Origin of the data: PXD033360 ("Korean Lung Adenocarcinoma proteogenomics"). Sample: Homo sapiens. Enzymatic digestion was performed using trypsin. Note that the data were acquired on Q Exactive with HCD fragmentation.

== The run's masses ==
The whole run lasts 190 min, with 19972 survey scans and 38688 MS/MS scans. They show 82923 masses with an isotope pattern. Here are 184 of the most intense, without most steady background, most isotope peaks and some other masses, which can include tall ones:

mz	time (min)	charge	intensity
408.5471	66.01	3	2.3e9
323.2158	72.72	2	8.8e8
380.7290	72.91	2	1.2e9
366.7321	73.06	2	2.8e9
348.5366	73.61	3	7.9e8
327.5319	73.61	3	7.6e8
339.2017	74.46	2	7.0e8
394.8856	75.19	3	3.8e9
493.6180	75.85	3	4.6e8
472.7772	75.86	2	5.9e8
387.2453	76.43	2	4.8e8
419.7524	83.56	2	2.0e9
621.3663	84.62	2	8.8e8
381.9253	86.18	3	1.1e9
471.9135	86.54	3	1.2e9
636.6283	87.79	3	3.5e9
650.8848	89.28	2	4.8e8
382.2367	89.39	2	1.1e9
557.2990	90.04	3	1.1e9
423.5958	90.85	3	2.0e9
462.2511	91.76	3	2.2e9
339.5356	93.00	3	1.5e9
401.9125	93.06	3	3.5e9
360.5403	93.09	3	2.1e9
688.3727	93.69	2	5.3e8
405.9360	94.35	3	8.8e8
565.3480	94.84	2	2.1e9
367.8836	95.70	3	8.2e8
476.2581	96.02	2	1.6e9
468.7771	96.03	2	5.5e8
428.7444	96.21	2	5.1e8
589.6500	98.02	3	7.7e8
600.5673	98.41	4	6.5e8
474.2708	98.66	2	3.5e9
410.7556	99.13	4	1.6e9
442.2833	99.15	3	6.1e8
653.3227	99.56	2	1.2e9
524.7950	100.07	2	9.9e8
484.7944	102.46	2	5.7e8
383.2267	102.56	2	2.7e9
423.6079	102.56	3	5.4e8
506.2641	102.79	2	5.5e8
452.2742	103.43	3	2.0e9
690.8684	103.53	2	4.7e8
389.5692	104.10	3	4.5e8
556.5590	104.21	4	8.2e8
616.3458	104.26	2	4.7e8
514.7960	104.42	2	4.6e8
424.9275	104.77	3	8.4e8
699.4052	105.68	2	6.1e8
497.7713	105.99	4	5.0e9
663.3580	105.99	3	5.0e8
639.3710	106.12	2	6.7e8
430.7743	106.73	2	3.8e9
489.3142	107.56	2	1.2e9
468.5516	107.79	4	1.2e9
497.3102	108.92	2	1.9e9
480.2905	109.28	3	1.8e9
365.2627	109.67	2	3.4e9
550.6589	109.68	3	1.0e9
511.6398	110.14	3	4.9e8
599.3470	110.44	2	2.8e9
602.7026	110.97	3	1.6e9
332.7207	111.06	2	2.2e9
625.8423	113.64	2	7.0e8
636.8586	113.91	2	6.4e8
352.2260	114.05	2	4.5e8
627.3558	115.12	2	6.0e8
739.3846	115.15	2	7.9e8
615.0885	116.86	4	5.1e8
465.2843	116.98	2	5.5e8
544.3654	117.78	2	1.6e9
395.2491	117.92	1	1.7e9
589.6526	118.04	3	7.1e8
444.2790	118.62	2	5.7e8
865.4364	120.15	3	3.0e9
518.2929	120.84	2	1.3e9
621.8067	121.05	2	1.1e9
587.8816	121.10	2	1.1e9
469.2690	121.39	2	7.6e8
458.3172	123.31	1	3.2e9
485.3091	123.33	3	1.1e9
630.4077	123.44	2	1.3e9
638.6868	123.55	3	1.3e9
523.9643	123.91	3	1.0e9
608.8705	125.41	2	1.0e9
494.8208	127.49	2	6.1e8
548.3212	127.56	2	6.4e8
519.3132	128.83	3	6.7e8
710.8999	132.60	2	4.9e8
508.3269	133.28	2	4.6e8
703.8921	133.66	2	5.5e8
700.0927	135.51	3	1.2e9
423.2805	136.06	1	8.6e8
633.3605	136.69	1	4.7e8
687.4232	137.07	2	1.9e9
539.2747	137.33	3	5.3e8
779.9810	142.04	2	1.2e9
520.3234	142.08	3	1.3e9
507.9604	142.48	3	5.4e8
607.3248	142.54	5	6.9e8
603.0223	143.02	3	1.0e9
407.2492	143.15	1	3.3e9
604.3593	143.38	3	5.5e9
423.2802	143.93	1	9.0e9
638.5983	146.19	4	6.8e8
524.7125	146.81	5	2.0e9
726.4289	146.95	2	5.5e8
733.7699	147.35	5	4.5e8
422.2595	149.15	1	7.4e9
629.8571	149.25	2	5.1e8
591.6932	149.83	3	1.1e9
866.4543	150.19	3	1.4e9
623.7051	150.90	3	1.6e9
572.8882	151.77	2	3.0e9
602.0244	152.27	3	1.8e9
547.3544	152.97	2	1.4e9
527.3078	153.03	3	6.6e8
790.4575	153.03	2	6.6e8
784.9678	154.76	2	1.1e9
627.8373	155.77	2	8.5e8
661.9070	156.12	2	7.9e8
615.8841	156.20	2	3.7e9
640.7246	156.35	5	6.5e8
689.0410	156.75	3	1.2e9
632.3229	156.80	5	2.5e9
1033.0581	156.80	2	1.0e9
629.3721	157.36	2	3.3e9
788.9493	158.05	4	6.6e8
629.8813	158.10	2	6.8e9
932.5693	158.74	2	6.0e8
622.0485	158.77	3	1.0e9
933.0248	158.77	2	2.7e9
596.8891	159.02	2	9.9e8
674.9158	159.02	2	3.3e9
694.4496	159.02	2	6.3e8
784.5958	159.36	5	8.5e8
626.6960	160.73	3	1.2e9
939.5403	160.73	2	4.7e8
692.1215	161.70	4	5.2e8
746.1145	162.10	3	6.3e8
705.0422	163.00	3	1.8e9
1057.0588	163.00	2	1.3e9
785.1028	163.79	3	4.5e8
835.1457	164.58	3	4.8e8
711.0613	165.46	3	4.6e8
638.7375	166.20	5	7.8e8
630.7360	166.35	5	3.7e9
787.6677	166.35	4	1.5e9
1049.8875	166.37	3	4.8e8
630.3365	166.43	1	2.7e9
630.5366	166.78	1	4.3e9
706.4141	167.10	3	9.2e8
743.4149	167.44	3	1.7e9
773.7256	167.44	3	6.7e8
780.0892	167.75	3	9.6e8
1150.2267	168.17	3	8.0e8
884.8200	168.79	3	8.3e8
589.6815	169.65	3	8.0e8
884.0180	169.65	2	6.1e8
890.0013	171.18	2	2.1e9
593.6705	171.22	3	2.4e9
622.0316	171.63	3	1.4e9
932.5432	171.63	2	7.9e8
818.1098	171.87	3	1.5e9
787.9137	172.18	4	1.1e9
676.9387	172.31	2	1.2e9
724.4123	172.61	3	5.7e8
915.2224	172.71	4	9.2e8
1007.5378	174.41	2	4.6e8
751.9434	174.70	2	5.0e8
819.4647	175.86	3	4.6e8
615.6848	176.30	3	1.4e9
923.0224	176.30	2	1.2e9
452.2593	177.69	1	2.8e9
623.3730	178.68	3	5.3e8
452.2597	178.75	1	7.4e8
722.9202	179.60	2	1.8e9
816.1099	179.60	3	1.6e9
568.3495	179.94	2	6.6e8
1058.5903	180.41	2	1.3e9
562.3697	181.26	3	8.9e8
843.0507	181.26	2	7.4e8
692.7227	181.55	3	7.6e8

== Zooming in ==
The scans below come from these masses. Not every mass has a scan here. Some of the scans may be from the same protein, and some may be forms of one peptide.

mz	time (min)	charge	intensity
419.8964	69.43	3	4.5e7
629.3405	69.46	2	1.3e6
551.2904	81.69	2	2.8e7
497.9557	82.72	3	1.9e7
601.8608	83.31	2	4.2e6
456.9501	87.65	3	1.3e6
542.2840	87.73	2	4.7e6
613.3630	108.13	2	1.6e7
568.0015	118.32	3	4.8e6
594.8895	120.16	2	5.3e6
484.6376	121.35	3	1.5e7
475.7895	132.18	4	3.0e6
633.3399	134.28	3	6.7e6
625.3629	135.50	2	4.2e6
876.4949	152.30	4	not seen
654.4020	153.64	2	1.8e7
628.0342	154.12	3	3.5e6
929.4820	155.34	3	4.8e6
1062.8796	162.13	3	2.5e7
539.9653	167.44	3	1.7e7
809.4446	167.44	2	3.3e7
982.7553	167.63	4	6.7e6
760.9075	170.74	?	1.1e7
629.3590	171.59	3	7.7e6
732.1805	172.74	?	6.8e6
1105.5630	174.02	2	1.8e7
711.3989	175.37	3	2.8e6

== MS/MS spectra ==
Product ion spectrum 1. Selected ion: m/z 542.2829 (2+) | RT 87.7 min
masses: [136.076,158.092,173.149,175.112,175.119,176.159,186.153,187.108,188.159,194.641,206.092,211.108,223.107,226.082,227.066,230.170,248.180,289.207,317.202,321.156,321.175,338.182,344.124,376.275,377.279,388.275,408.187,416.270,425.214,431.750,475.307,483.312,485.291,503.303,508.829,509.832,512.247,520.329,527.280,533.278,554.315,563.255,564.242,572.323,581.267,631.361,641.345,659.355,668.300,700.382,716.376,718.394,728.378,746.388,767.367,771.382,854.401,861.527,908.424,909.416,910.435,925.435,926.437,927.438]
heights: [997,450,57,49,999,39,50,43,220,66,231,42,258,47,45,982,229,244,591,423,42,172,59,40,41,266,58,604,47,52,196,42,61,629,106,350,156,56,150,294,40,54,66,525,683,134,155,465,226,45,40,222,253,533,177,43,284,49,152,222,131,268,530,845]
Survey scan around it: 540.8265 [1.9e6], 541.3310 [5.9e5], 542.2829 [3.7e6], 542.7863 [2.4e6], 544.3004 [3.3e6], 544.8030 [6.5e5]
Fragment annotation: 136.076 is imm(Y); 158.092 is y1-NH3; 175.119 is y1; 187.108 is int VS; 230.170 is tag ion; 289.207 is a1; 317.202 is b1; 321.156 is y2-NH3; 338.182 is y2; 388.275 is a2; 408.187 is y3-NH3; 416.270 is b2; 425.214 is y3; 475.307 is a3; 485.291 is b3-H2O; 503.303 is b3; 512.247 is y4; 533.278 is precursor-H2O²⁺; 554.315 is b4-H2O; 563.255 is y5-H2O; 564.242 is y5-NH3; 572.323 is b4; 581.267 is y5; 631.361 is a5; 641.345 is b5-H2O; 659.355 is b5; 668.300 is y6; 718.394 is a6; 728.378 is b6-H2O; 746.388 is b6; 767.367 is y7
Peptide: [TMT6plex]-SVSS[Dehydrated]SSYR [good]

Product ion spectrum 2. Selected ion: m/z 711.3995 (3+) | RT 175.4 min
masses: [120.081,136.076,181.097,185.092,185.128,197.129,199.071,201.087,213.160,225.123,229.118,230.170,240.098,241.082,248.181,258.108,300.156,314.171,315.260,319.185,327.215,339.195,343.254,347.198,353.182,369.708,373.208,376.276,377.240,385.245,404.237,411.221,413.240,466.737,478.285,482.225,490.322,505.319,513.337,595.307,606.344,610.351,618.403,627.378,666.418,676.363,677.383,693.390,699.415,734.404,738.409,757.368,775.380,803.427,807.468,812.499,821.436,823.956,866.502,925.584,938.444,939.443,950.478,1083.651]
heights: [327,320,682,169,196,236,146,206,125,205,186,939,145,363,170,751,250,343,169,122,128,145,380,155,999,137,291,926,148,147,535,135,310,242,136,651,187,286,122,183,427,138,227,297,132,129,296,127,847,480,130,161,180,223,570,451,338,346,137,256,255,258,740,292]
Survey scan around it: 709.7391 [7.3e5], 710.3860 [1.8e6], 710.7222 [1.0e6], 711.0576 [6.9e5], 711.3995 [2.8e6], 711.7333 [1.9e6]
Fragment annotation: 120.081 is imm(F); 230.170 is tag ion; 327.215 is int LGR; 373.208 is y4; 377.240 is b1; 385.245 is int SALL; 478.285 is b2; 606.344 is b3; 677.383 is b4; 699.415 is y7; 734.404 is b5; 803.427 is b6-H2O; 812.499 is y8; 821.436 is b6; 823.956 is b14²⁺; 925.584 is y9; 950.478 is b7; 1083.651 is y11
Peptide: [TMT6plex]-FTQAGSEVSALLGRIPSAV [firm]

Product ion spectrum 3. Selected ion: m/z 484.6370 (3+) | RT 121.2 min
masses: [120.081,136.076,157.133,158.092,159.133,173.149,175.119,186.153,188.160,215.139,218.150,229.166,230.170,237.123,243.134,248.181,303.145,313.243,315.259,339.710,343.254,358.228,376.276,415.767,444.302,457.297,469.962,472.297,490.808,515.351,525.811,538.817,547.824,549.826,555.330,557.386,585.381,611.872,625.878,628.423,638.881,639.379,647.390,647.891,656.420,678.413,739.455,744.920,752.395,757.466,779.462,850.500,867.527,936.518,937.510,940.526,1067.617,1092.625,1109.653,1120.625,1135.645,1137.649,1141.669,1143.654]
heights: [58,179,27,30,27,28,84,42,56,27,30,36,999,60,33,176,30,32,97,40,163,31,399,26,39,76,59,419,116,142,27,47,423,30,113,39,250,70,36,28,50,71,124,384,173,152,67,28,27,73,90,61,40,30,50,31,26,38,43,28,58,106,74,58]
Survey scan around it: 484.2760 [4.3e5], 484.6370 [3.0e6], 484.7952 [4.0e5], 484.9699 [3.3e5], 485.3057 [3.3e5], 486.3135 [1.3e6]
Fragment annotation: 136.076 is imm(Y); 215.139 is int EI-CO; 230.170 is tag ion; 243.134 is int EI; 315.259 is a1; 339.710 is y3-NH3²⁺; 343.254 is b1; 376.276 is y1; 444.302 is a2; 472.297 is b2; 490.808 is y6²⁺; 515.351 is y2-NH3; 538.817 is b7²⁺; 555.330 is y7²⁺; 557.386 is a3; 585.381 is b3; 628.423 is a4; 656.420 is b4; 678.413 is y3-NH3; 739.455 is b5-H2O; 757.466 is b5; 779.462 is y4-NH3; 850.500 is y5-NH3; 867.527 is y5; 1092.625 is y7-NH3; 1109.653 is y7
Peptide: [TMT6plex]-IEIATYRK[TMT6plex] [firm]

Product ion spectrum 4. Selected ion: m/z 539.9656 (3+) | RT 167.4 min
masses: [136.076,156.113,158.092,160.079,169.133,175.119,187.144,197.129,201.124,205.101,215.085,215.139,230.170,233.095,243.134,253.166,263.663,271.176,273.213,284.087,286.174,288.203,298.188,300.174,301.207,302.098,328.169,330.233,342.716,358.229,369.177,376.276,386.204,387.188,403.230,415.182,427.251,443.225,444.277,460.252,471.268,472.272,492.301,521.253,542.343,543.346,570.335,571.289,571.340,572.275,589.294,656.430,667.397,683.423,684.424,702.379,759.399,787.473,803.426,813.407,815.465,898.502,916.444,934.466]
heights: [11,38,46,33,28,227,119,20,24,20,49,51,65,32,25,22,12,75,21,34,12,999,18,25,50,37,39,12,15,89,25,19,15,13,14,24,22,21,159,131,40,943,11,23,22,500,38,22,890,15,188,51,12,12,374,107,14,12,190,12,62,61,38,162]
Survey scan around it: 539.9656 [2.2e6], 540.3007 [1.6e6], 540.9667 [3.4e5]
Fragment annotation: 158.092 is y1-NH3; 175.119 is y1; 187.144 is int TL-CO; 197.129 is int TL-H2O; 205.101 is int MT-CO; 215.085 is int MT-H2O; 215.139 is int TL; 230.170 is tag ion; 233.095 is int MT; 243.134 is int LE; 271.176 is y2-NH3; 273.213 is a1; 284.087 is int EGD-H2O; 288.203 is y2; 301.207 is b1; 302.098 is int EGD; 330.233 is a2; 358.229 is b2; 386.204 is y3-NH3; 403.230 is y3; 415.182 is int LEGD; 443.225 is y4-NH3; 444.277 is a3; 460.252 is y4; 472.272 is b3; 543.346 is a4; 571.289 is y5-H2O; 571.340 is b4; 589.294 is y5; 656.430 is a5; 667.397 is b5-NH3; 684.424 is b5; 702.379 is y6; 787.473 is a6; 803.426 is y7; 815.465 is b6; 898.502 is b7-H2O; 934.466 is y8
Peptide: [TMT6plex]-AGNVLMTLEGDIR [firm]

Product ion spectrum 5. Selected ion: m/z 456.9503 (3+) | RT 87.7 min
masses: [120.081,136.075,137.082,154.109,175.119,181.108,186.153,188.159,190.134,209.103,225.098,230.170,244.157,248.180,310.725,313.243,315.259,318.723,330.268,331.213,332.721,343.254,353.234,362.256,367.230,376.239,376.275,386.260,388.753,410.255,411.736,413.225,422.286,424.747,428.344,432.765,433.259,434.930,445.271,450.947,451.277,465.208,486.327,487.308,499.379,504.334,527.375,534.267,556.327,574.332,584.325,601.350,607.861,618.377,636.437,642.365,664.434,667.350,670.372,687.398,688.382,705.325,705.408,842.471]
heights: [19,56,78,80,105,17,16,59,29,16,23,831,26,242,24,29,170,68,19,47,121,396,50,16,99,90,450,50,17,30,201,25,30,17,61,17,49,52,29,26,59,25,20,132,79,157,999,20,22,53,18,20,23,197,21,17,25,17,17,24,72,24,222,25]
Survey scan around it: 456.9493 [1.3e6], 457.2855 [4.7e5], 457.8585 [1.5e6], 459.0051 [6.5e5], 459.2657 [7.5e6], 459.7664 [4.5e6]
Fragment annotation: 181.108 is int AH-CO; 209.103 is int AH; 225.098 is int HS; 230.170 is tag ion; 244.157 is y2-NH3²⁺; 315.259 is a1; 332.721 is b4²⁺; 343.254 is b1; 367.230 is b5-H2O²⁺; 376.239 is b5²⁺; 376.275 is y1; 413.225 is y5-NH3²⁺; 424.747 is b6-NH3²⁺; 428.344 is a2; 433.259 is b6²⁺; 450.947 is precursor-H2O³⁺; 451.277 is precursor-NH3³⁺; 486.327 is y2-H2O; 487.308 is y2-NH3; 499.379 is a3; 504.334 is y2; 527.375 is b3; 601.350 is y3-NH3; 618.377 is y3; 636.437 is a4; 664.434 is b4; 687.398 is y4-H2O; 688.382 is y4-NH3; 705.408 is y4; 842.471 is y5
Peptide: [TMT6plex]-IIAHSNQK[TMT6plex] [firm]

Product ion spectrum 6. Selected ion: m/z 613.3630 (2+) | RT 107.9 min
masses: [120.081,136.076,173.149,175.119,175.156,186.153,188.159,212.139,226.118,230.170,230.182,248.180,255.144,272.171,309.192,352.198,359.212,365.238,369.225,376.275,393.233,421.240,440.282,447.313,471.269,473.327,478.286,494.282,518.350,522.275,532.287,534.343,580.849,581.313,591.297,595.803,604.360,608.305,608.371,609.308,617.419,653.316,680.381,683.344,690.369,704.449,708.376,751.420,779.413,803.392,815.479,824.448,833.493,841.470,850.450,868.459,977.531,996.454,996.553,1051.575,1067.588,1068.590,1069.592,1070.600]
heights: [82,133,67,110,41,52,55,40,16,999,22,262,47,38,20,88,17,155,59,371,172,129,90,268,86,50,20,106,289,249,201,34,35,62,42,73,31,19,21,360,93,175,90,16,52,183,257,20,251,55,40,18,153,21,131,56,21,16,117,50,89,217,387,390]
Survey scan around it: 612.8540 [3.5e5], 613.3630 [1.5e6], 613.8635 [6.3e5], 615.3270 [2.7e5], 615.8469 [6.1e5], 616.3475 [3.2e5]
Fragment annotation: 136.076 is imm(Y); 230.170 is tag ion; 365.238 is a1; 376.275 is y1; 393.233 is b1; 447.313 is y2; 494.282 is a2; 518.350 is y3; 522.275 is b2; 581.313 is a3; 591.297 is b3-H2O; 604.360 is precursor-H2O²⁺; 609.308 is b3; 617.419 is y4; 680.381 is a4; 690.369 is b4-H2O; 704.449 is y5; 708.376 is b4; 751.420 is a5; 779.413 is b5; 815.479 is y6-H2O; 833.493 is y6; 850.450 is b6
Peptide: [TMT6plex]-YESVAAK[TMT6plex] [firm]

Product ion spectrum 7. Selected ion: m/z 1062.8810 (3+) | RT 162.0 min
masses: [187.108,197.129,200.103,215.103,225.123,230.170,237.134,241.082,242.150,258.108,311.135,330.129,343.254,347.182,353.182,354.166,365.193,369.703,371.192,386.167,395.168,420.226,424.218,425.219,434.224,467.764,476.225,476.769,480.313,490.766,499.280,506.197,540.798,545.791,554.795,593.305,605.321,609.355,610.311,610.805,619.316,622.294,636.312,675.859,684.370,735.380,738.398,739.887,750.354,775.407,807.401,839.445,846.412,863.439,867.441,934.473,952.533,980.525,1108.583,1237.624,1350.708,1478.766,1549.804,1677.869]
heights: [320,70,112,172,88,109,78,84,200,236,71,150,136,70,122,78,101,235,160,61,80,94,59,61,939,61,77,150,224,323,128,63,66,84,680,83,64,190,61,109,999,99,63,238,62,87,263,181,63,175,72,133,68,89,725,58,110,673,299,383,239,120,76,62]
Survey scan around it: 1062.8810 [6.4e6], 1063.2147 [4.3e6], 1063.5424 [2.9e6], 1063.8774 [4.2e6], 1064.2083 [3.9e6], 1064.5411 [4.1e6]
Fragment annotation: 187.108 is y2-H2O; 200.103 is int QA; 215.103 is int DV; 230.170 is tag ion; 237.134 is int HV; 242.150 is int IQ; 258.108 is int QE; 330.129 is int DVD; 343.254 is b1; 353.182 is int EIQ-H2O; 365.193 is int QHV; 369.703 is b4²⁺; 371.192 is int EIQ; 386.167 is int QEQ; 395.168 is int EQH; 425.219 is b5-H2O²⁺; 434.224 is b5²⁺; 480.313 is b2; 490.766 is b6²⁺; 545.791 is b7-H2O²⁺; 554.795 is b7²⁺; 609.355 is b3; 610.311 is b8-H2O²⁺; 610.805 is b8-NH3²⁺; 619.316 is b8²⁺; 675.859 is b9²⁺; 738.398 is b4; 739.887 is b10²⁺; 775.407 is b11²⁺; 839.445 is a5; 846.412 is y15-NH3²⁺; 867.441 is b5; 952.533 is a6; 980.525 is b6; 1108.583 is b7; 1237.624 is b8; 1350.708 is b9; 1478.766 is b10; 1549.804 is b11; 1677.869 is b12
Peptide: [TMT6plex]-LHEEEIQELQAQIQEQHVQIDVDVS [good]

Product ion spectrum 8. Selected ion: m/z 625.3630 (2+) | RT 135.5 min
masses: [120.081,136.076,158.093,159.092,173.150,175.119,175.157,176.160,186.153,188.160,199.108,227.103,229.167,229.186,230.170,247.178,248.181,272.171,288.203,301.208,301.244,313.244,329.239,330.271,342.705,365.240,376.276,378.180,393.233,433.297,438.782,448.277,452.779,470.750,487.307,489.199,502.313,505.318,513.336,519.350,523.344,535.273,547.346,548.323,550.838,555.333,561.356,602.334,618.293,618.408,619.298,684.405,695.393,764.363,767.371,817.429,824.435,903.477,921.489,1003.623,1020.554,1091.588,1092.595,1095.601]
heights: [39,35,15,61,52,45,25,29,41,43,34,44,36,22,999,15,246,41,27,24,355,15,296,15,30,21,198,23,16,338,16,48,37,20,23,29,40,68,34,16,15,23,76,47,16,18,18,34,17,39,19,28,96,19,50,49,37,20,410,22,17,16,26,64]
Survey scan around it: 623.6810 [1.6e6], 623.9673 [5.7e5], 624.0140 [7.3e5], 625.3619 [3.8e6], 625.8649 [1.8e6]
Fragment annotation: 120.081 is imm(F); 199.108 is int PE-CO; 227.103 is int PE; 230.170 is tag ion; 301.244 is a1; 329.239 is b1; 376.276 is y1; 433.297 is y2; 489.199 is int PEFD; 548.323 is y3; 555.333 is b3; 695.393 is y4; 817.429 is b5; 824.435 is y5; 903.477 is y6-H2O; 921.489 is y6
Peptide: [TMT6plex]-VPEFDGK[TMT6plex] [firm]

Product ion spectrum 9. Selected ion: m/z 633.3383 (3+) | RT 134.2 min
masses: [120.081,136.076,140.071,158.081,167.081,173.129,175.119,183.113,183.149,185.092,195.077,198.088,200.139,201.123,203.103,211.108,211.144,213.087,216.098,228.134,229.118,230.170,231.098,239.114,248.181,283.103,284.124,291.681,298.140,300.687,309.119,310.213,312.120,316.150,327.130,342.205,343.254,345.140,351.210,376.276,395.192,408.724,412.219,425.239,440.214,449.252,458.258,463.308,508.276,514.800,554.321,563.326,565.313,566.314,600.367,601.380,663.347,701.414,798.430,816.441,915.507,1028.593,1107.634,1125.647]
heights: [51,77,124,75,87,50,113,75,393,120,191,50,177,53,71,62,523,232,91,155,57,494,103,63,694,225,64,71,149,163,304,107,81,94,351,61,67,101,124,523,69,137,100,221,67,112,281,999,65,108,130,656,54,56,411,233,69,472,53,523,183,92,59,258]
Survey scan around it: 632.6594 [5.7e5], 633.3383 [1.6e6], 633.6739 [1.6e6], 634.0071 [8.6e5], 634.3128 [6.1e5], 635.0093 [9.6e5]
Fragment annotation: 173.129 is int SL-CO; 183.113 is int SL-H2O; 183.149 is int LP-CO; 198.088 is int TN-H2O; 200.139 is int NL-CO; 201.123 is int SL; 203.103 is a2; 211.144 is int LP; 213.087 is b2-H2O; 216.098 is int TN; 228.134 is int NL; 229.118 is int LD; 230.170 is tag ion; 231.098 is b2; 239.114 is int TH; 291.681 is y3-H2O²⁺; 298.140 is int LDS-H2O; 300.687 is y3²⁺; 310.213 is int PLV; 316.150 is int LDS; 327.130 is b3-H2O; 342.205 is y4-H2O²⁺; 345.140 is b3; 351.210 is y4²⁺; 376.276 is y1; 408.724 is y5²⁺; 425.239 is int PLVD; 440.214 is b4-H2O; 449.252 is y6-H2O²⁺; 458.258 is y6²⁺; 463.308 is y2; 514.800 is y7²⁺; 554.321 is y8-H2O²⁺; 563.326 is y8²⁺; 600.367 is y3; 663.347 is int PLVDTH; 701.414 is y4; 798.430 is y5-H2O; 816.441 is y5; 915.507 is y6; 1028.593 is y7; 1107.634 is y8-H2O; 1125.647 is y8
Peptide: ETNLDSLPLVDTHSK[TMT6plex] [firm]

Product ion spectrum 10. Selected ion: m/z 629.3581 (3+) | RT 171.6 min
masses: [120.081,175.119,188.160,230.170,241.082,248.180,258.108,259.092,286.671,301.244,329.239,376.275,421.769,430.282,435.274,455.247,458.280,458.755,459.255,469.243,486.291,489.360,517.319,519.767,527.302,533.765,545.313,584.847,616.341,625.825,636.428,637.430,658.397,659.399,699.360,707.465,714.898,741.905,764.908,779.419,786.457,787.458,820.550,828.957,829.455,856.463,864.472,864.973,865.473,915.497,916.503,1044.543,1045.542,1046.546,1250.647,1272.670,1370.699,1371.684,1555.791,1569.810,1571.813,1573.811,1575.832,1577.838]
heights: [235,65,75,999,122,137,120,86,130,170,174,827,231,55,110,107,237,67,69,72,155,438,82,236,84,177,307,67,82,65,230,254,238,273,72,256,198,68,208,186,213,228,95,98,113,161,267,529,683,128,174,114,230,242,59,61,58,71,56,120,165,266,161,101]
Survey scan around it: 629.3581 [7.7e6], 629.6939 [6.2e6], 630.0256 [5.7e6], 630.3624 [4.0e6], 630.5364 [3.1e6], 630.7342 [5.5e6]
Fragment annotation: 120.081 is imm(F); 230.170 is tag ion; 301.244 is a1; 329.239 is b1; 376.275 is y1; 430.282 is a2; 458.280 is b2; 486.291 is y6²⁺; 489.360 is y2; 517.319 is a3; 527.302 is b3-H2O; 545.313 is b3; 636.428 is y3; 658.397 is b4; 707.465 is y4; 714.898 is y10²⁺; 779.419 is y11²⁺; 786.457 is b5; 820.550 is y5; 915.497 is b6; 1250.647 is b9
Peptide: [TMT6plex]-VESLQEEIAFLK[TMT6plex], carrying a sodium ion in place of a proton (+21.982 Da) at an undetermined site [good]

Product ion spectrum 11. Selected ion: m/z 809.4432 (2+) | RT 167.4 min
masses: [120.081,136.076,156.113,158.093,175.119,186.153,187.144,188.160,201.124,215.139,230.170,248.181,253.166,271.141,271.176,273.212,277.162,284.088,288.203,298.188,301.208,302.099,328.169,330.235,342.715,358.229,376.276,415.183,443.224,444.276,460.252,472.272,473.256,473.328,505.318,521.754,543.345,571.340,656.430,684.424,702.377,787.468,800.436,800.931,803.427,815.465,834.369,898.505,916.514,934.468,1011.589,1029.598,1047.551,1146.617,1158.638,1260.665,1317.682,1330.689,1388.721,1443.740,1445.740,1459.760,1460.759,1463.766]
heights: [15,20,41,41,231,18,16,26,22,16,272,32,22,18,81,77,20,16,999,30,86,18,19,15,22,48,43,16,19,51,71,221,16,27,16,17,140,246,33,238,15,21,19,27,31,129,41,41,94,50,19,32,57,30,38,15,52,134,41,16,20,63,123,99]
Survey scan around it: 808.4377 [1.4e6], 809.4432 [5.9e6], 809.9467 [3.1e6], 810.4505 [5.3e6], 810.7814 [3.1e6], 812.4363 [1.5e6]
Same neutral mass as scan 4, in a different charge state and at about the same time. Shared peaks include that scan's b5, b6, y1, y2, y4, y6, y7 and y8.
Fragment annotation: 158.093 is y1-NH3; 175.119 is y1; 187.144 is int TL-CO; 215.139 is int TL; 230.170 is tag ion; 271.141 is int GNV; 271.176 is y2-NH3; 273.212 is a1; 284.088 is int EGD-H2O; 288.203 is y2; 301.208 is b1; 302.099 is int EGD; 330.235 is a2; 358.229 is b2; 415.183 is int LEGD; 443.224 is y4-NH3; 444.276 is a3; 460.252 is y4; 472.272 is b3; 543.345 is a4; 571.340 is b4; 656.430 is a5; 684.424 is b5; 702.377 is y6; 787.468 is a6; 800.436 is precursor-H2O²⁺; 800.931 is precursor-NH3²⁺; 803.427 is y7; 815.465 is b6; 898.505 is b7-H2O; 916.514 is b7; 934.468 is y8; 1011.589 is b8-H2O; 1029.598 is b8; 1047.551 is y9; 1146.617 is y10; 1158.638 is b9; 1260.665 is y11; 1317.682 is y12; 1330.689 is b11
Peptide: [TMT6plex]-AGNVLMTLEGDIR [firm]

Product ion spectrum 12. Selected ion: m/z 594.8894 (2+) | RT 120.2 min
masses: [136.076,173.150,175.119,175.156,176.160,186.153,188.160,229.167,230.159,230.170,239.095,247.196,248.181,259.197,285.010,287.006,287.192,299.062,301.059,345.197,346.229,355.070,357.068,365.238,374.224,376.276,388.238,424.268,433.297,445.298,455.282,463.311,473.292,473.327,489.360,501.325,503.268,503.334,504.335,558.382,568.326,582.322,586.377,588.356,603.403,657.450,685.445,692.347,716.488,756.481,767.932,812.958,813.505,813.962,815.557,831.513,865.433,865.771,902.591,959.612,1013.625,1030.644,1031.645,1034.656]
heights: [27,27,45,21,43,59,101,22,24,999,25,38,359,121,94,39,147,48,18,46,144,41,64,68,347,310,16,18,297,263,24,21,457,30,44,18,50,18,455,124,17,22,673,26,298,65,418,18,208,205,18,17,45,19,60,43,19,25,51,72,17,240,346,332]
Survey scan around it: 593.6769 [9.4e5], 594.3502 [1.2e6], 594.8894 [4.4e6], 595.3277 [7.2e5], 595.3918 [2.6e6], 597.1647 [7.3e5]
Fragment annotation: 230.170 is tag ion; 259.197 is a1; 287.192 is b1; 346.229 is a2; 374.224 is b2; 376.276 is y1; 433.297 is y2; 445.298 is a3; 455.282 is b3-H2O; 473.292 is b3; 504.335 is y3; 558.382 is a4; 586.377 is b4; 603.403 is y4; 657.450 is a5; 685.445 is b5; 716.488 is y5; 756.481 is b6; 813.505 is b7; 815.557 is y6; 902.591 is y7
Peptide: [TMT6plex]-GSVLVAGK[TMT6plex] [firm]

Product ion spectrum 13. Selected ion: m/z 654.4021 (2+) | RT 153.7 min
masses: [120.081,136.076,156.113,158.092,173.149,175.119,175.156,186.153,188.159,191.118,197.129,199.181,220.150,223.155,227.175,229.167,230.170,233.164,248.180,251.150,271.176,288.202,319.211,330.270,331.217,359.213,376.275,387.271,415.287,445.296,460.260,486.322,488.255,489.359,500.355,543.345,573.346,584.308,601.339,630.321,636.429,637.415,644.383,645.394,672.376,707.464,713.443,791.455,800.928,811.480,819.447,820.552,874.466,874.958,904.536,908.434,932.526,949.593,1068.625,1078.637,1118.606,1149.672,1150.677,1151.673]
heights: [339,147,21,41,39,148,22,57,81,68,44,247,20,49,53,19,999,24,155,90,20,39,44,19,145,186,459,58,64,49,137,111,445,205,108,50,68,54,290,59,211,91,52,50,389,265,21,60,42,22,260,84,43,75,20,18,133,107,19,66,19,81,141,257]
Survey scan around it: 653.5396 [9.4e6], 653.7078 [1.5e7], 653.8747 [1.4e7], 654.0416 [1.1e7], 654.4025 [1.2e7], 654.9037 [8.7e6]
Against scan 10, the neutral mass is about 578.26 Da lighter. Recurring here: scan 10's y1, y2, y3, y4 and y5. Moved by the same mass: that scan's b9 to 672.376 (b4 here).
Fragment annotation: 120.081 is imm(F); 230.170 is tag ion; 331.217 is a1; 359.213 is b1; 376.275 is y1; 460.260 is a2; 488.255 is b2; 489.359 is y2; 573.346 is a3; 601.339 is b3; 636.429 is y3; 644.383 is a4; 645.394 is precursor-H2O²⁺; 672.376 is b4; 707.464 is y4; 791.455 is a5; 819.447 is b5; 820.552 is y5; 904.536 is a6; 932.526 is b6; 949.593 is y6
Peptide: [TMT6plex]-EEIAFLK[TMT6plex] [firm]

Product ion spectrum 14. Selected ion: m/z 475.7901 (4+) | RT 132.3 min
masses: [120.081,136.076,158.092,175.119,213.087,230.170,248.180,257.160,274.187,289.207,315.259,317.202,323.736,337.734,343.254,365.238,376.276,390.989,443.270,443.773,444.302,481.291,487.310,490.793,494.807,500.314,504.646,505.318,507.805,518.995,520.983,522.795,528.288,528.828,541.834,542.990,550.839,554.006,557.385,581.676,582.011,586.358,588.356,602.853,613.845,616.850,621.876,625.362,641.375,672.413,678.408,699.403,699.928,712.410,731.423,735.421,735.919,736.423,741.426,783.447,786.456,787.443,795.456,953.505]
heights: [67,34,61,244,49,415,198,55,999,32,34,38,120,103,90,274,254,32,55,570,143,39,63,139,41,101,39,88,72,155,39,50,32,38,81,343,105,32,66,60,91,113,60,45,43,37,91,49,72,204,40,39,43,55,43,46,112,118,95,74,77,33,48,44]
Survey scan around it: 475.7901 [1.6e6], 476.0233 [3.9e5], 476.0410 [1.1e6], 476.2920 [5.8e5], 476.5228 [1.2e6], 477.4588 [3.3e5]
Fragment annotation: 158.092 is y1-NH3; 175.119 is y1; 213.087 is int PD; 230.170 is tag ion; 257.160 is y2-NH3; 274.187 is y2; 289.207 is a1; 317.202 is b1; 337.734 is b2²⁺; 443.773 is b4²⁺; 500.314 is b5²⁺; 504.646 is b10³⁺; 507.805 is y9²⁺; 528.288 is y4-NH3; 541.834 is b6-H2O²⁺; 542.990 is b11³⁺; 550.839 is b6²⁺; 586.358 is b7²⁺; 613.845 is y11²⁺; 621.876 is b8²⁺; 641.375 is y5-NH3; 712.410 is y6-NH3; 783.447 is y7-NH3
Peptide: [TMT6plex]-SK[TMT6plex]PDLTAALRDVR [firm]

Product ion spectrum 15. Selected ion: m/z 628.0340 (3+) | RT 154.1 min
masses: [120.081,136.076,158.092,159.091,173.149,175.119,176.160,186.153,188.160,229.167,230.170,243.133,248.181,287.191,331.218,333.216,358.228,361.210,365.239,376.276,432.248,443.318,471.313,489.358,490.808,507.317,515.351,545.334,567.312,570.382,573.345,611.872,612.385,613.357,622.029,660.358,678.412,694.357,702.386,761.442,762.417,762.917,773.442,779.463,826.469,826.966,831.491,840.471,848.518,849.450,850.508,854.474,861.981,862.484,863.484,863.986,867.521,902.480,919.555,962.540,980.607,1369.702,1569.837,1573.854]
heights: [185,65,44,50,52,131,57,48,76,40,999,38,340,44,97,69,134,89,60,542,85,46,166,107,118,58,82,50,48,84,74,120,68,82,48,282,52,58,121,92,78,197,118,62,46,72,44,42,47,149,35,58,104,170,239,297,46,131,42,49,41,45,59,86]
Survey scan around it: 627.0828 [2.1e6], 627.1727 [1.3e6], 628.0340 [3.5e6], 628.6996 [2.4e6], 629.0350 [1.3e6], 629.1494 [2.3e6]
Compared with scan 3, the neutral mass is about 430.19 Da heavier. Shared peaks include that scan's y1, y5 and y6²⁺. Moved by the same mass: scan 3's b1 to 773.442 (b5 here), b2 to 902.480 (b6 here).
Fragment annotation: 136.076 is imm(Y); 230.170 is tag ion; 333.216 is a1; 361.210 is b1; 376.276 is y1; 432.248 is b2; 490.808 is y6²⁺; 515.351 is y2-NH3; 545.334 is b3; 611.872 is y8²⁺; 622.029 is precursor-H2O³⁺; 660.358 is b4; 678.412 is y3-NH3; 761.442 is y11²⁺; 773.442 is b5; 779.463 is y4-NH3; 867.521 is y5; 902.480 is b6; 980.607 is y6
Peptide: [TMT6plex]-MALDIEIATYRK[TMT6plex] [firm]

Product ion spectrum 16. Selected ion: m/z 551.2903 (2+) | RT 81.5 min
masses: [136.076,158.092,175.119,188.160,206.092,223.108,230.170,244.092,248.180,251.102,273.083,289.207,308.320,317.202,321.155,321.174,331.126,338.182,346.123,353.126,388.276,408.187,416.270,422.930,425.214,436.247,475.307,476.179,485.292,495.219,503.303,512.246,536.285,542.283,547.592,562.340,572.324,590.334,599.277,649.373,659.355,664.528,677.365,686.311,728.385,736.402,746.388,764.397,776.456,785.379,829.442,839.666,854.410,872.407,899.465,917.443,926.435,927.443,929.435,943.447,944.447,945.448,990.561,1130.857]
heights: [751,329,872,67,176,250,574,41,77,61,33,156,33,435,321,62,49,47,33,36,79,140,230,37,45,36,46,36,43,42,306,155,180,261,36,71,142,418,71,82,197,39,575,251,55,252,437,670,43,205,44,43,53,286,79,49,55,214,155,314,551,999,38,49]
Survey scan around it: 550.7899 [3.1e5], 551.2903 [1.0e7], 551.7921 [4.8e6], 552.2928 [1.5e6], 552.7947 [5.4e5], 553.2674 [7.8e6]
Against scan 1, this peptide measures about 18.01 Da heavier. Shared peaks include that scan's b1, b2, b3, y1, y2, y3 and y4. Moved by the same mass: scan 1's b4 to 590.334, b5 to 677.365, b6 to 764.397, y5 to 599.277, y6 to 686.311.
Fragment annotation: 136.076 is imm(Y); 158.092 is y1-NH3; 175.119 is y1; 223.108 is int SY-CO; 230.170 is tag ion; 251.102 is int SY; 289.207 is a1; 317.202 is b1; 321.155 is y2-NH3; 338.182 is y2; 388.276 is a2; 408.187 is y3-NH3; 416.270 is b2; 425.214 is y3; 475.307 is a3; 485.292 is b3-H2O; 495.219 is y4-NH3; 503.303 is b3; 512.246 is y4; 542.283 is precursor-H2O²⁺; 562.340 is a4; 572.324 is b4-H2O; 590.334 is b4; 599.277 is y5; 649.373 is a5; 659.355 is b5-H2O; 677.365 is b5; 686.311 is y6; 736.402 is a6; 746.388 is b6-H2O; 764.397 is b6; 785.379 is y7
Peptide: [TMT6plex]-SVSSSSYR [firm]

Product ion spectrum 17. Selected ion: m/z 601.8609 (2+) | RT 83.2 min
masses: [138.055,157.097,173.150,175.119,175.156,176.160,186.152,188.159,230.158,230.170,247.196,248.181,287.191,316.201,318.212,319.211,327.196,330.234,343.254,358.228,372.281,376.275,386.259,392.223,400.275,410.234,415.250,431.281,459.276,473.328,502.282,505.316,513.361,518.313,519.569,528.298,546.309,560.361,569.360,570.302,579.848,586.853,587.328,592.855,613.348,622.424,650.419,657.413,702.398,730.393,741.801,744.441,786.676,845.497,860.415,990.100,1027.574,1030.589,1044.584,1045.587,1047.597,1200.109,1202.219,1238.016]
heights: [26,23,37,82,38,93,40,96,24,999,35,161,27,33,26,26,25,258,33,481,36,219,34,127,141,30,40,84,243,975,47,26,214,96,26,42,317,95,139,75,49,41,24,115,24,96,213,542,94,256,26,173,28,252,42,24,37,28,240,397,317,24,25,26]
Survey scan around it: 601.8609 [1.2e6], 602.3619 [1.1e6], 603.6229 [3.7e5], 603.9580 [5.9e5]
Fragment annotation: 230.170 is tag ion; 330.234 is a1; 358.228 is b1; 376.275 is y1; 431.281 is a2; 459.276 is b2; 473.328 is y2; 518.313 is a3; 528.298 is b3-H2O; 546.309 is b3; 560.361 is y3; 592.855 is precursor-H2O²⁺; 657.413 is y4; 702.398 is a5; 730.393 is b5; 744.441 is y5; 845.497 is y6
Peptide: [TMT6plex]-QTSPSPK[TMT6plex] [firm]

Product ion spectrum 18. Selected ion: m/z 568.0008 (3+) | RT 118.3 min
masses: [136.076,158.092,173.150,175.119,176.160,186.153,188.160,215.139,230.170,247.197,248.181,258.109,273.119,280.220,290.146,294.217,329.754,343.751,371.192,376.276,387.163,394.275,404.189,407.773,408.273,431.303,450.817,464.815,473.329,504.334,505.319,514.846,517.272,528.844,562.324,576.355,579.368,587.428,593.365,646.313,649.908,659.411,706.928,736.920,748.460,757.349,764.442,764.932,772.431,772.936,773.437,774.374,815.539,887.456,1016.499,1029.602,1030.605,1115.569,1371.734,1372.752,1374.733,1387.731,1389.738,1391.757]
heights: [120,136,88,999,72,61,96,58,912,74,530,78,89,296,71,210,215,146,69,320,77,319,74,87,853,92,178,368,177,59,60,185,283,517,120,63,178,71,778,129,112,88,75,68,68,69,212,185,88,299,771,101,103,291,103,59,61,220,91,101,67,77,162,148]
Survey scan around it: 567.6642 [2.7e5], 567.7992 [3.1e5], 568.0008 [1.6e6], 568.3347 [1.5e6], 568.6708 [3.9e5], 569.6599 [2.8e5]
Fragment annotation: 158.092 is y1-NH3; 175.119 is y1; 230.170 is tag ion; 258.109 is int QE; 273.119 is y2-NH3; 290.146 is y2; 294.217 is b1²⁺; 343.751 is b2²⁺; 371.192 is int ELQ; 387.163 is y3-NH3; 404.189 is y3; 408.273 is b3²⁺; 464.815 is b4²⁺; 517.272 is y4; 528.844 is b5²⁺; 562.324 is precursor-NH3³⁺; 587.428 is b1; 593.365 is b6²⁺; 646.313 is y5; 649.908 is b7²⁺; 706.928 is b8²⁺; 757.349 is y6-NH3; 764.442 is b9²⁺; 774.374 is y6; 815.539 is b3; 887.456 is y7; 1016.499 is y8; 1115.569 is y9
Peptide: [TMT6plex]-K[TMT6plex]VELQELNDR [firm]

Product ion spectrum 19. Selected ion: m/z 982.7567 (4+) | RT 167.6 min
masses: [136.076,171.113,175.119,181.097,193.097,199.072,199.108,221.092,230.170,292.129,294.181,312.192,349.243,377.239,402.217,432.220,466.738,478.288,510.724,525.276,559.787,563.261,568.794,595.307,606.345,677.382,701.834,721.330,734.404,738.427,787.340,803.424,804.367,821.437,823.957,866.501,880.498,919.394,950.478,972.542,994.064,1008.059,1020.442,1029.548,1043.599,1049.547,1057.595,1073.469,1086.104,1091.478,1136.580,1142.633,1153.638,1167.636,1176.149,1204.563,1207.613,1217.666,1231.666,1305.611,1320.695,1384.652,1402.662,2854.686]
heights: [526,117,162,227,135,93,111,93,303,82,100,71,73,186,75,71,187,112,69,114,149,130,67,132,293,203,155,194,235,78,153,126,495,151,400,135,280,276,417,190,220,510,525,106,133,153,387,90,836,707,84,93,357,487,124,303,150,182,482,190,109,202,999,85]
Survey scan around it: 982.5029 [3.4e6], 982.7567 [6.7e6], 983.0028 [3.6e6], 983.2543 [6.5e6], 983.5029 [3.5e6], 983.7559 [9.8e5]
Compared with scan 2, this peptide measures about 1795.82 Da heavier. The peaks in common include that scan's b1, b2, b3, b4, b5, b6, b7 and b14²⁺.
Fragment annotation: 136.076 is imm(Y); 171.113 is int LG; 175.119 is y1; 181.097 is int PT-H2O; 193.097 is int GY-CO; 199.108 is int PT; 221.092 is int GY; 230.170 is tag ion; 292.129 is int YQ; 294.181 is int PTL-H2O; 312.192 is int PTL; 349.243 is a1; 377.239 is b1; 432.220 is y3; 478.288 is b2; 563.261 is y4; 606.345 is b3; 677.382 is b4; 721.330 is y6; 734.404 is b5; 803.424 is b6-H2O; 804.367 is y7-CH4SO; 821.437 is b6; 823.957 is b14²⁺; 880.498 is b15²⁺; 919.394 is y8-CH4SO; 950.478 is b7; 972.542 is b17²⁺; 1008.059 is b18²⁺; 1020.442 is y9-CH4SO; 1049.547 is b8; 1057.595 is b19²⁺; 1086.104 is b20²⁺; 1091.478 is y10-CH4SO; 1136.580 is b9; 1167.636 is b21²⁺; 1204.563 is y11-CH4SO; 1207.613 is b10; 1231.666 is b22²⁺; 1305.611 is y12-CH4SO; 1320.695 is b11; 1402.662 is y13-CH4SO
Peptide: [TMT6plex]-FTQAGSEVSALLGRIPSAVGYQPTLATDM[Oxidation]GTMQER [good]

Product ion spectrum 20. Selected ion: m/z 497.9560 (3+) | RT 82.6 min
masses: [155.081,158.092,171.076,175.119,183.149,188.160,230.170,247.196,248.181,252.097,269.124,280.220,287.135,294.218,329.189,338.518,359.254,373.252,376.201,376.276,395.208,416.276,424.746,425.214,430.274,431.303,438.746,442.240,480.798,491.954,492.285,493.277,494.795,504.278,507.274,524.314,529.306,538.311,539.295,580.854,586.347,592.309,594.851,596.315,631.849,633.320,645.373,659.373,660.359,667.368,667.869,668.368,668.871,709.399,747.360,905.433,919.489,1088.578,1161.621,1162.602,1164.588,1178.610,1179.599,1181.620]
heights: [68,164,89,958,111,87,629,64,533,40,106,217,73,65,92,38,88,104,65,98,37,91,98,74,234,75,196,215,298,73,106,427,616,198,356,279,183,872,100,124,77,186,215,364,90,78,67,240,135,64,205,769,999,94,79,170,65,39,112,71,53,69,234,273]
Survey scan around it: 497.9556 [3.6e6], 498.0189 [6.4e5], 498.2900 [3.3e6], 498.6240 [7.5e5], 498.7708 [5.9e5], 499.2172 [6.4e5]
Fragment annotation: 158.092 is y1-NH3; 175.119 is y1; 230.170 is tag ion; 287.135 is y2-NH3; 294.218 is b1²⁺; 373.252 is b3²⁺; 430.274 is b4²⁺; 491.954 is precursor-H2O³⁺; 492.285 is precursor-NH3³⁺; 494.795 is b5²⁺; 504.278 is y4; 529.306 is b6-H2O²⁺; 538.311 is b6²⁺; 594.851 is b7²⁺; 633.320 is y5; 659.373 is b8²⁺; 747.360 is y6; 905.433 is y8
Peptide: [TMT6plex]-K[TMT6plex]GTNESLER [firm]

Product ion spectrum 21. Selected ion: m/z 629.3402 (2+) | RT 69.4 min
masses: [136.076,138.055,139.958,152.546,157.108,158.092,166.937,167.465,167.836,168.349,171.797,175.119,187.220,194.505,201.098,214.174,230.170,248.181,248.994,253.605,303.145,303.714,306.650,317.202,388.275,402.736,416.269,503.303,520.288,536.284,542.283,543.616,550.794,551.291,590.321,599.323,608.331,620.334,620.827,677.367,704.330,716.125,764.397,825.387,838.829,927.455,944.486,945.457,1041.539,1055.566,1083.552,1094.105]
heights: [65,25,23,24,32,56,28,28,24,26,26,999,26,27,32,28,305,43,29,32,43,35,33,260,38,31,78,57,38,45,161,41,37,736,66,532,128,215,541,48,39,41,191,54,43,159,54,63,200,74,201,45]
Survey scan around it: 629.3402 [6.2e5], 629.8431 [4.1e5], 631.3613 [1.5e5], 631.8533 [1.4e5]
Against scan 16, this peptide measures about 156.10 Da heavier. Recurring here: scan 16's b1, b2, b3, b5, b6 and y1.
Fragment annotation: 136.076 is imm(Y); 157.108 is y1-H2O; 158.092 is y1-NH3; 175.119 is y1; 230.170 is tag ion; 317.202 is b1; 388.275 is a2; 416.269 is b2; 503.303 is b3; 542.283 is b8²⁺; 620.334 is precursor-H2O²⁺; 620.827 is precursor-NH3²⁺; 677.367 is b5; 764.397 is b6; 825.387 is y7-NH3; 927.455 is b7; 1055.566 is a8; 1083.552 is b8
Peptide: [TMT6plex]-SVSSSSYRR [firm]

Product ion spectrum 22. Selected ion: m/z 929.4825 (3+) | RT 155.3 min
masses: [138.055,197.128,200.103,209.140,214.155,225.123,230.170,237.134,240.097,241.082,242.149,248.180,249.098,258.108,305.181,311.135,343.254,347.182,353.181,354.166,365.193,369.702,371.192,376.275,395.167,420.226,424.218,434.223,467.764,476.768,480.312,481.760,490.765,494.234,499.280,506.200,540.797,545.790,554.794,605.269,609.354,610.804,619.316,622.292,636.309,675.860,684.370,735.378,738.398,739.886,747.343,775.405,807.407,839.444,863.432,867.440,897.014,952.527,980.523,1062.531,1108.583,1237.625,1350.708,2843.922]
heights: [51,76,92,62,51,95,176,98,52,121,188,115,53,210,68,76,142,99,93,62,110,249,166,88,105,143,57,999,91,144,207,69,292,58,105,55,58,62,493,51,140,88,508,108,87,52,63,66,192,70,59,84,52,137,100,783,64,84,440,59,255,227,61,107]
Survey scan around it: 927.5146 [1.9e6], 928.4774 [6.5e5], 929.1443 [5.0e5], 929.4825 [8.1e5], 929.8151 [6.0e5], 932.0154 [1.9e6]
Relative to scan 7, this peptide measures about 400.20 Da lighter. The peaks in common include that scan's b7, b7²⁺, b8, b8²⁺, b9, b9²⁺, b10²⁺ and b11²⁺.
Fragment annotation: 200.103 is int QA; 209.140 is int HV-CO; 214.155 is int IQ-CO; 230.170 is tag ion; 237.134 is int HV; 240.097 is int QE-H2O; 242.149 is int IQ; 258.108 is int QE; 305.181 is b3²⁺; 343.254 is b1; 353.181 is int EIQ-H2O; 365.193 is int QHV; 369.702 is b4²⁺; 371.192 is int EIQ; 395.167 is int EQH; 434.223 is b5²⁺; 480.312 is b2; 481.760 is b6-H2O²⁺; 490.765 is b6²⁺; 494.234 is int EQHV; 545.790 is b7-H2O²⁺; 554.794 is b7²⁺; 609.354 is b3; 610.804 is b8-NH3²⁺; 619.316 is b8²⁺; 675.860 is b9²⁺; 738.398 is b4; 739.886 is b10²⁺; 775.405 is b11²⁺; 839.444 is a5; 867.440 is b5; 952.527 is a6; 980.523 is b6; 1108.583 is b7; 1237.625 is b8; 1350.708 is b9
Peptide: [TMT6plex]-LHEEEIQELQAQIQEQHVQID [good]

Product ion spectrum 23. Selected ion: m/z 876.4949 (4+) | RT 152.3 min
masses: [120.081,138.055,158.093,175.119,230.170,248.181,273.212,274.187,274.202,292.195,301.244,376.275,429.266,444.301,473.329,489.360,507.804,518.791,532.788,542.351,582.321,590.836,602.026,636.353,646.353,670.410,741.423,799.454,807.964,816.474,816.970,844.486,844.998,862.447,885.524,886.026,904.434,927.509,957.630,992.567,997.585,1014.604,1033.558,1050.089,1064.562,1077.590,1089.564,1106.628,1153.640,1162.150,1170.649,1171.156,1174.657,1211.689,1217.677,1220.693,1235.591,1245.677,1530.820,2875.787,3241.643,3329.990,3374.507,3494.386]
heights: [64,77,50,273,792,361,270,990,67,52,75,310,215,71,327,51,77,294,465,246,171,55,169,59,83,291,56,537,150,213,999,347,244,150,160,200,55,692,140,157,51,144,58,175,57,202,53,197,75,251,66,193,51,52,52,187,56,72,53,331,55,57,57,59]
Relative to scan 14, the neutral mass is about 1602.82 Da heavier. The peaks in common include scan 14's y1, y2 and y9²⁺.
Fragment annotation: 158.093 is y1-NH3; 175.119 is y1; 230.170 is tag ion; 273.212 is a1; 274.187 is y2; 429.266 is b2; 507.804 is y9²⁺; 532.788 is b7²⁺; 542.351 is b3; 582.321 is b8²⁺; 646.353 is b9²⁺; 670.410 is b4; 799.454 is b5; 885.524 is y14²⁺; 886.026 is y14²⁺+i; 927.509 is b6; 992.567 is y16²⁺; 997.585 is y9-NH3; 1014.604 is y9; 1050.089 is y17²⁺; 1064.562 is b7; 1106.628 is y18²⁺; 1162.150 is y19-NH3²⁺; 1170.649 is y19²⁺; 1211.689 is y20-NH3²⁺
Peptide: [TMT6plex]-AQIQEQHVQIDVDVSK[TMT6plex]PDLTAALRDVR [good]

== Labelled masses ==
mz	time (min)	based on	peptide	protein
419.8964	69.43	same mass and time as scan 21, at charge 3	[TMT6plex]-SVSSSSYRR	VIM
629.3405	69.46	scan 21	[TMT6plex]-SVSSSSYRR	VIM
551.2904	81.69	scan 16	[TMT6plex]-SVSSSSYR	VIM
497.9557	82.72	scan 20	[TMT6plex]-K[TMT6plex]GTNESLER	VIM
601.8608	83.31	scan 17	[TMT6plex]-QTSPSPK[TMT6plex]	ATP5F1B (or a close relative)
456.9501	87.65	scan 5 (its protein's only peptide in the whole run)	[TMT6plex]-IIAHSNQK[TMT6plex]	CHD1 (rests on one peptide)
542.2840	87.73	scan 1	[TMT6plex]-SVSS[Dehydrated]SSYR	VIM
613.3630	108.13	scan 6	[TMT6plex]-YESVAAK[TMT6plex]	VIM
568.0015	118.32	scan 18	[TMT6plex]-K[TMT6plex]VELQELNDR	VIM (or a close relative)
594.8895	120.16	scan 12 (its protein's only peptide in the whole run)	[TMT6plex]-GSVLVAGK[TMT6plex]	MTIF2 (rests on one peptide)
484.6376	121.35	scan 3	[TMT6plex]-IEIATYRK[TMT6plex]	VIM (or a close relative)
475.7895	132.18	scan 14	[TMT6plex]-SK[TMT6plex]PDLTAALRDVR	VIM
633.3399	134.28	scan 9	ETNLDSLPLVDTHSK[TMT6plex]	VIM
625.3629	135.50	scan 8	[TMT6plex]-VPEFDGK[TMT6plex]	PDP1
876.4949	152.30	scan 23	[TMT6plex]-AQIQEQHVQIDVDVSK[TMT6plex]PDLTAALRDVR	VIM
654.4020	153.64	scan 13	[TMT6plex]-EEIAFLK[TMT6plex]	VIM (or a close relative)
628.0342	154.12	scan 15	[TMT6plex]-MALDIEIATYRK[TMT6plex]	VIM (or a close relative)
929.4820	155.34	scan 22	[TMT6plex]-LHEEEIQELQAQIQEQHVQID	VIM
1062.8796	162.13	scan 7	[TMT6plex]-LHEEEIQELQAQIQEQHVQIDVDVS	VIM
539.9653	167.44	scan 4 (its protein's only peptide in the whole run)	[TMT6plex]-AGNVLMTLEGDIR	STK10 (rests on one peptide)
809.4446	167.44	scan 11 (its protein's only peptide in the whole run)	[TMT6plex]-AGNVLMTLEGDIR	STK10 (rests on one peptide)
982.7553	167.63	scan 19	[TMT6plex]-FTQAGSEVSALLGRIPSAVGYQPTLATDM[Oxidation]GTMQER	ATP5F1B
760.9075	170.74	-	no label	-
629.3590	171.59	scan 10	[TMT6plex]-VESLQEEIAFLK[TMT6plex] + a sodium ion in place of a proton (+21.982 Da) (site open)	VIM
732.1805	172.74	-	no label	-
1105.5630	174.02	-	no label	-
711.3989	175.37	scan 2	[TMT6plex]-FTQAGSEVSALLGRIPSAV	ATP5F1B

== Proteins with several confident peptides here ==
- Scans 1, 3, 6, 7, 9, 10, 13, 14, 15, 16, 18, 20, 21, 22 and 23: 14 peptides of Vimentin (VIM, P08670). These scans cover residues 5-13, 104-113, 224-235, 237-273, 276-282, 334-342, 391-402 and 425-439 of its 466 residues. 4 of the peptides could also come from a close relative.
- Scans 2, 17 and 19: 3 peptides of ATP synthase F(1) complex subunit beta, mitochondrial (ATP5F1B, P06576). These scans cover residues 49-55 and 311-345 of its 529 residues. 1 of the peptides could also come from a close relative.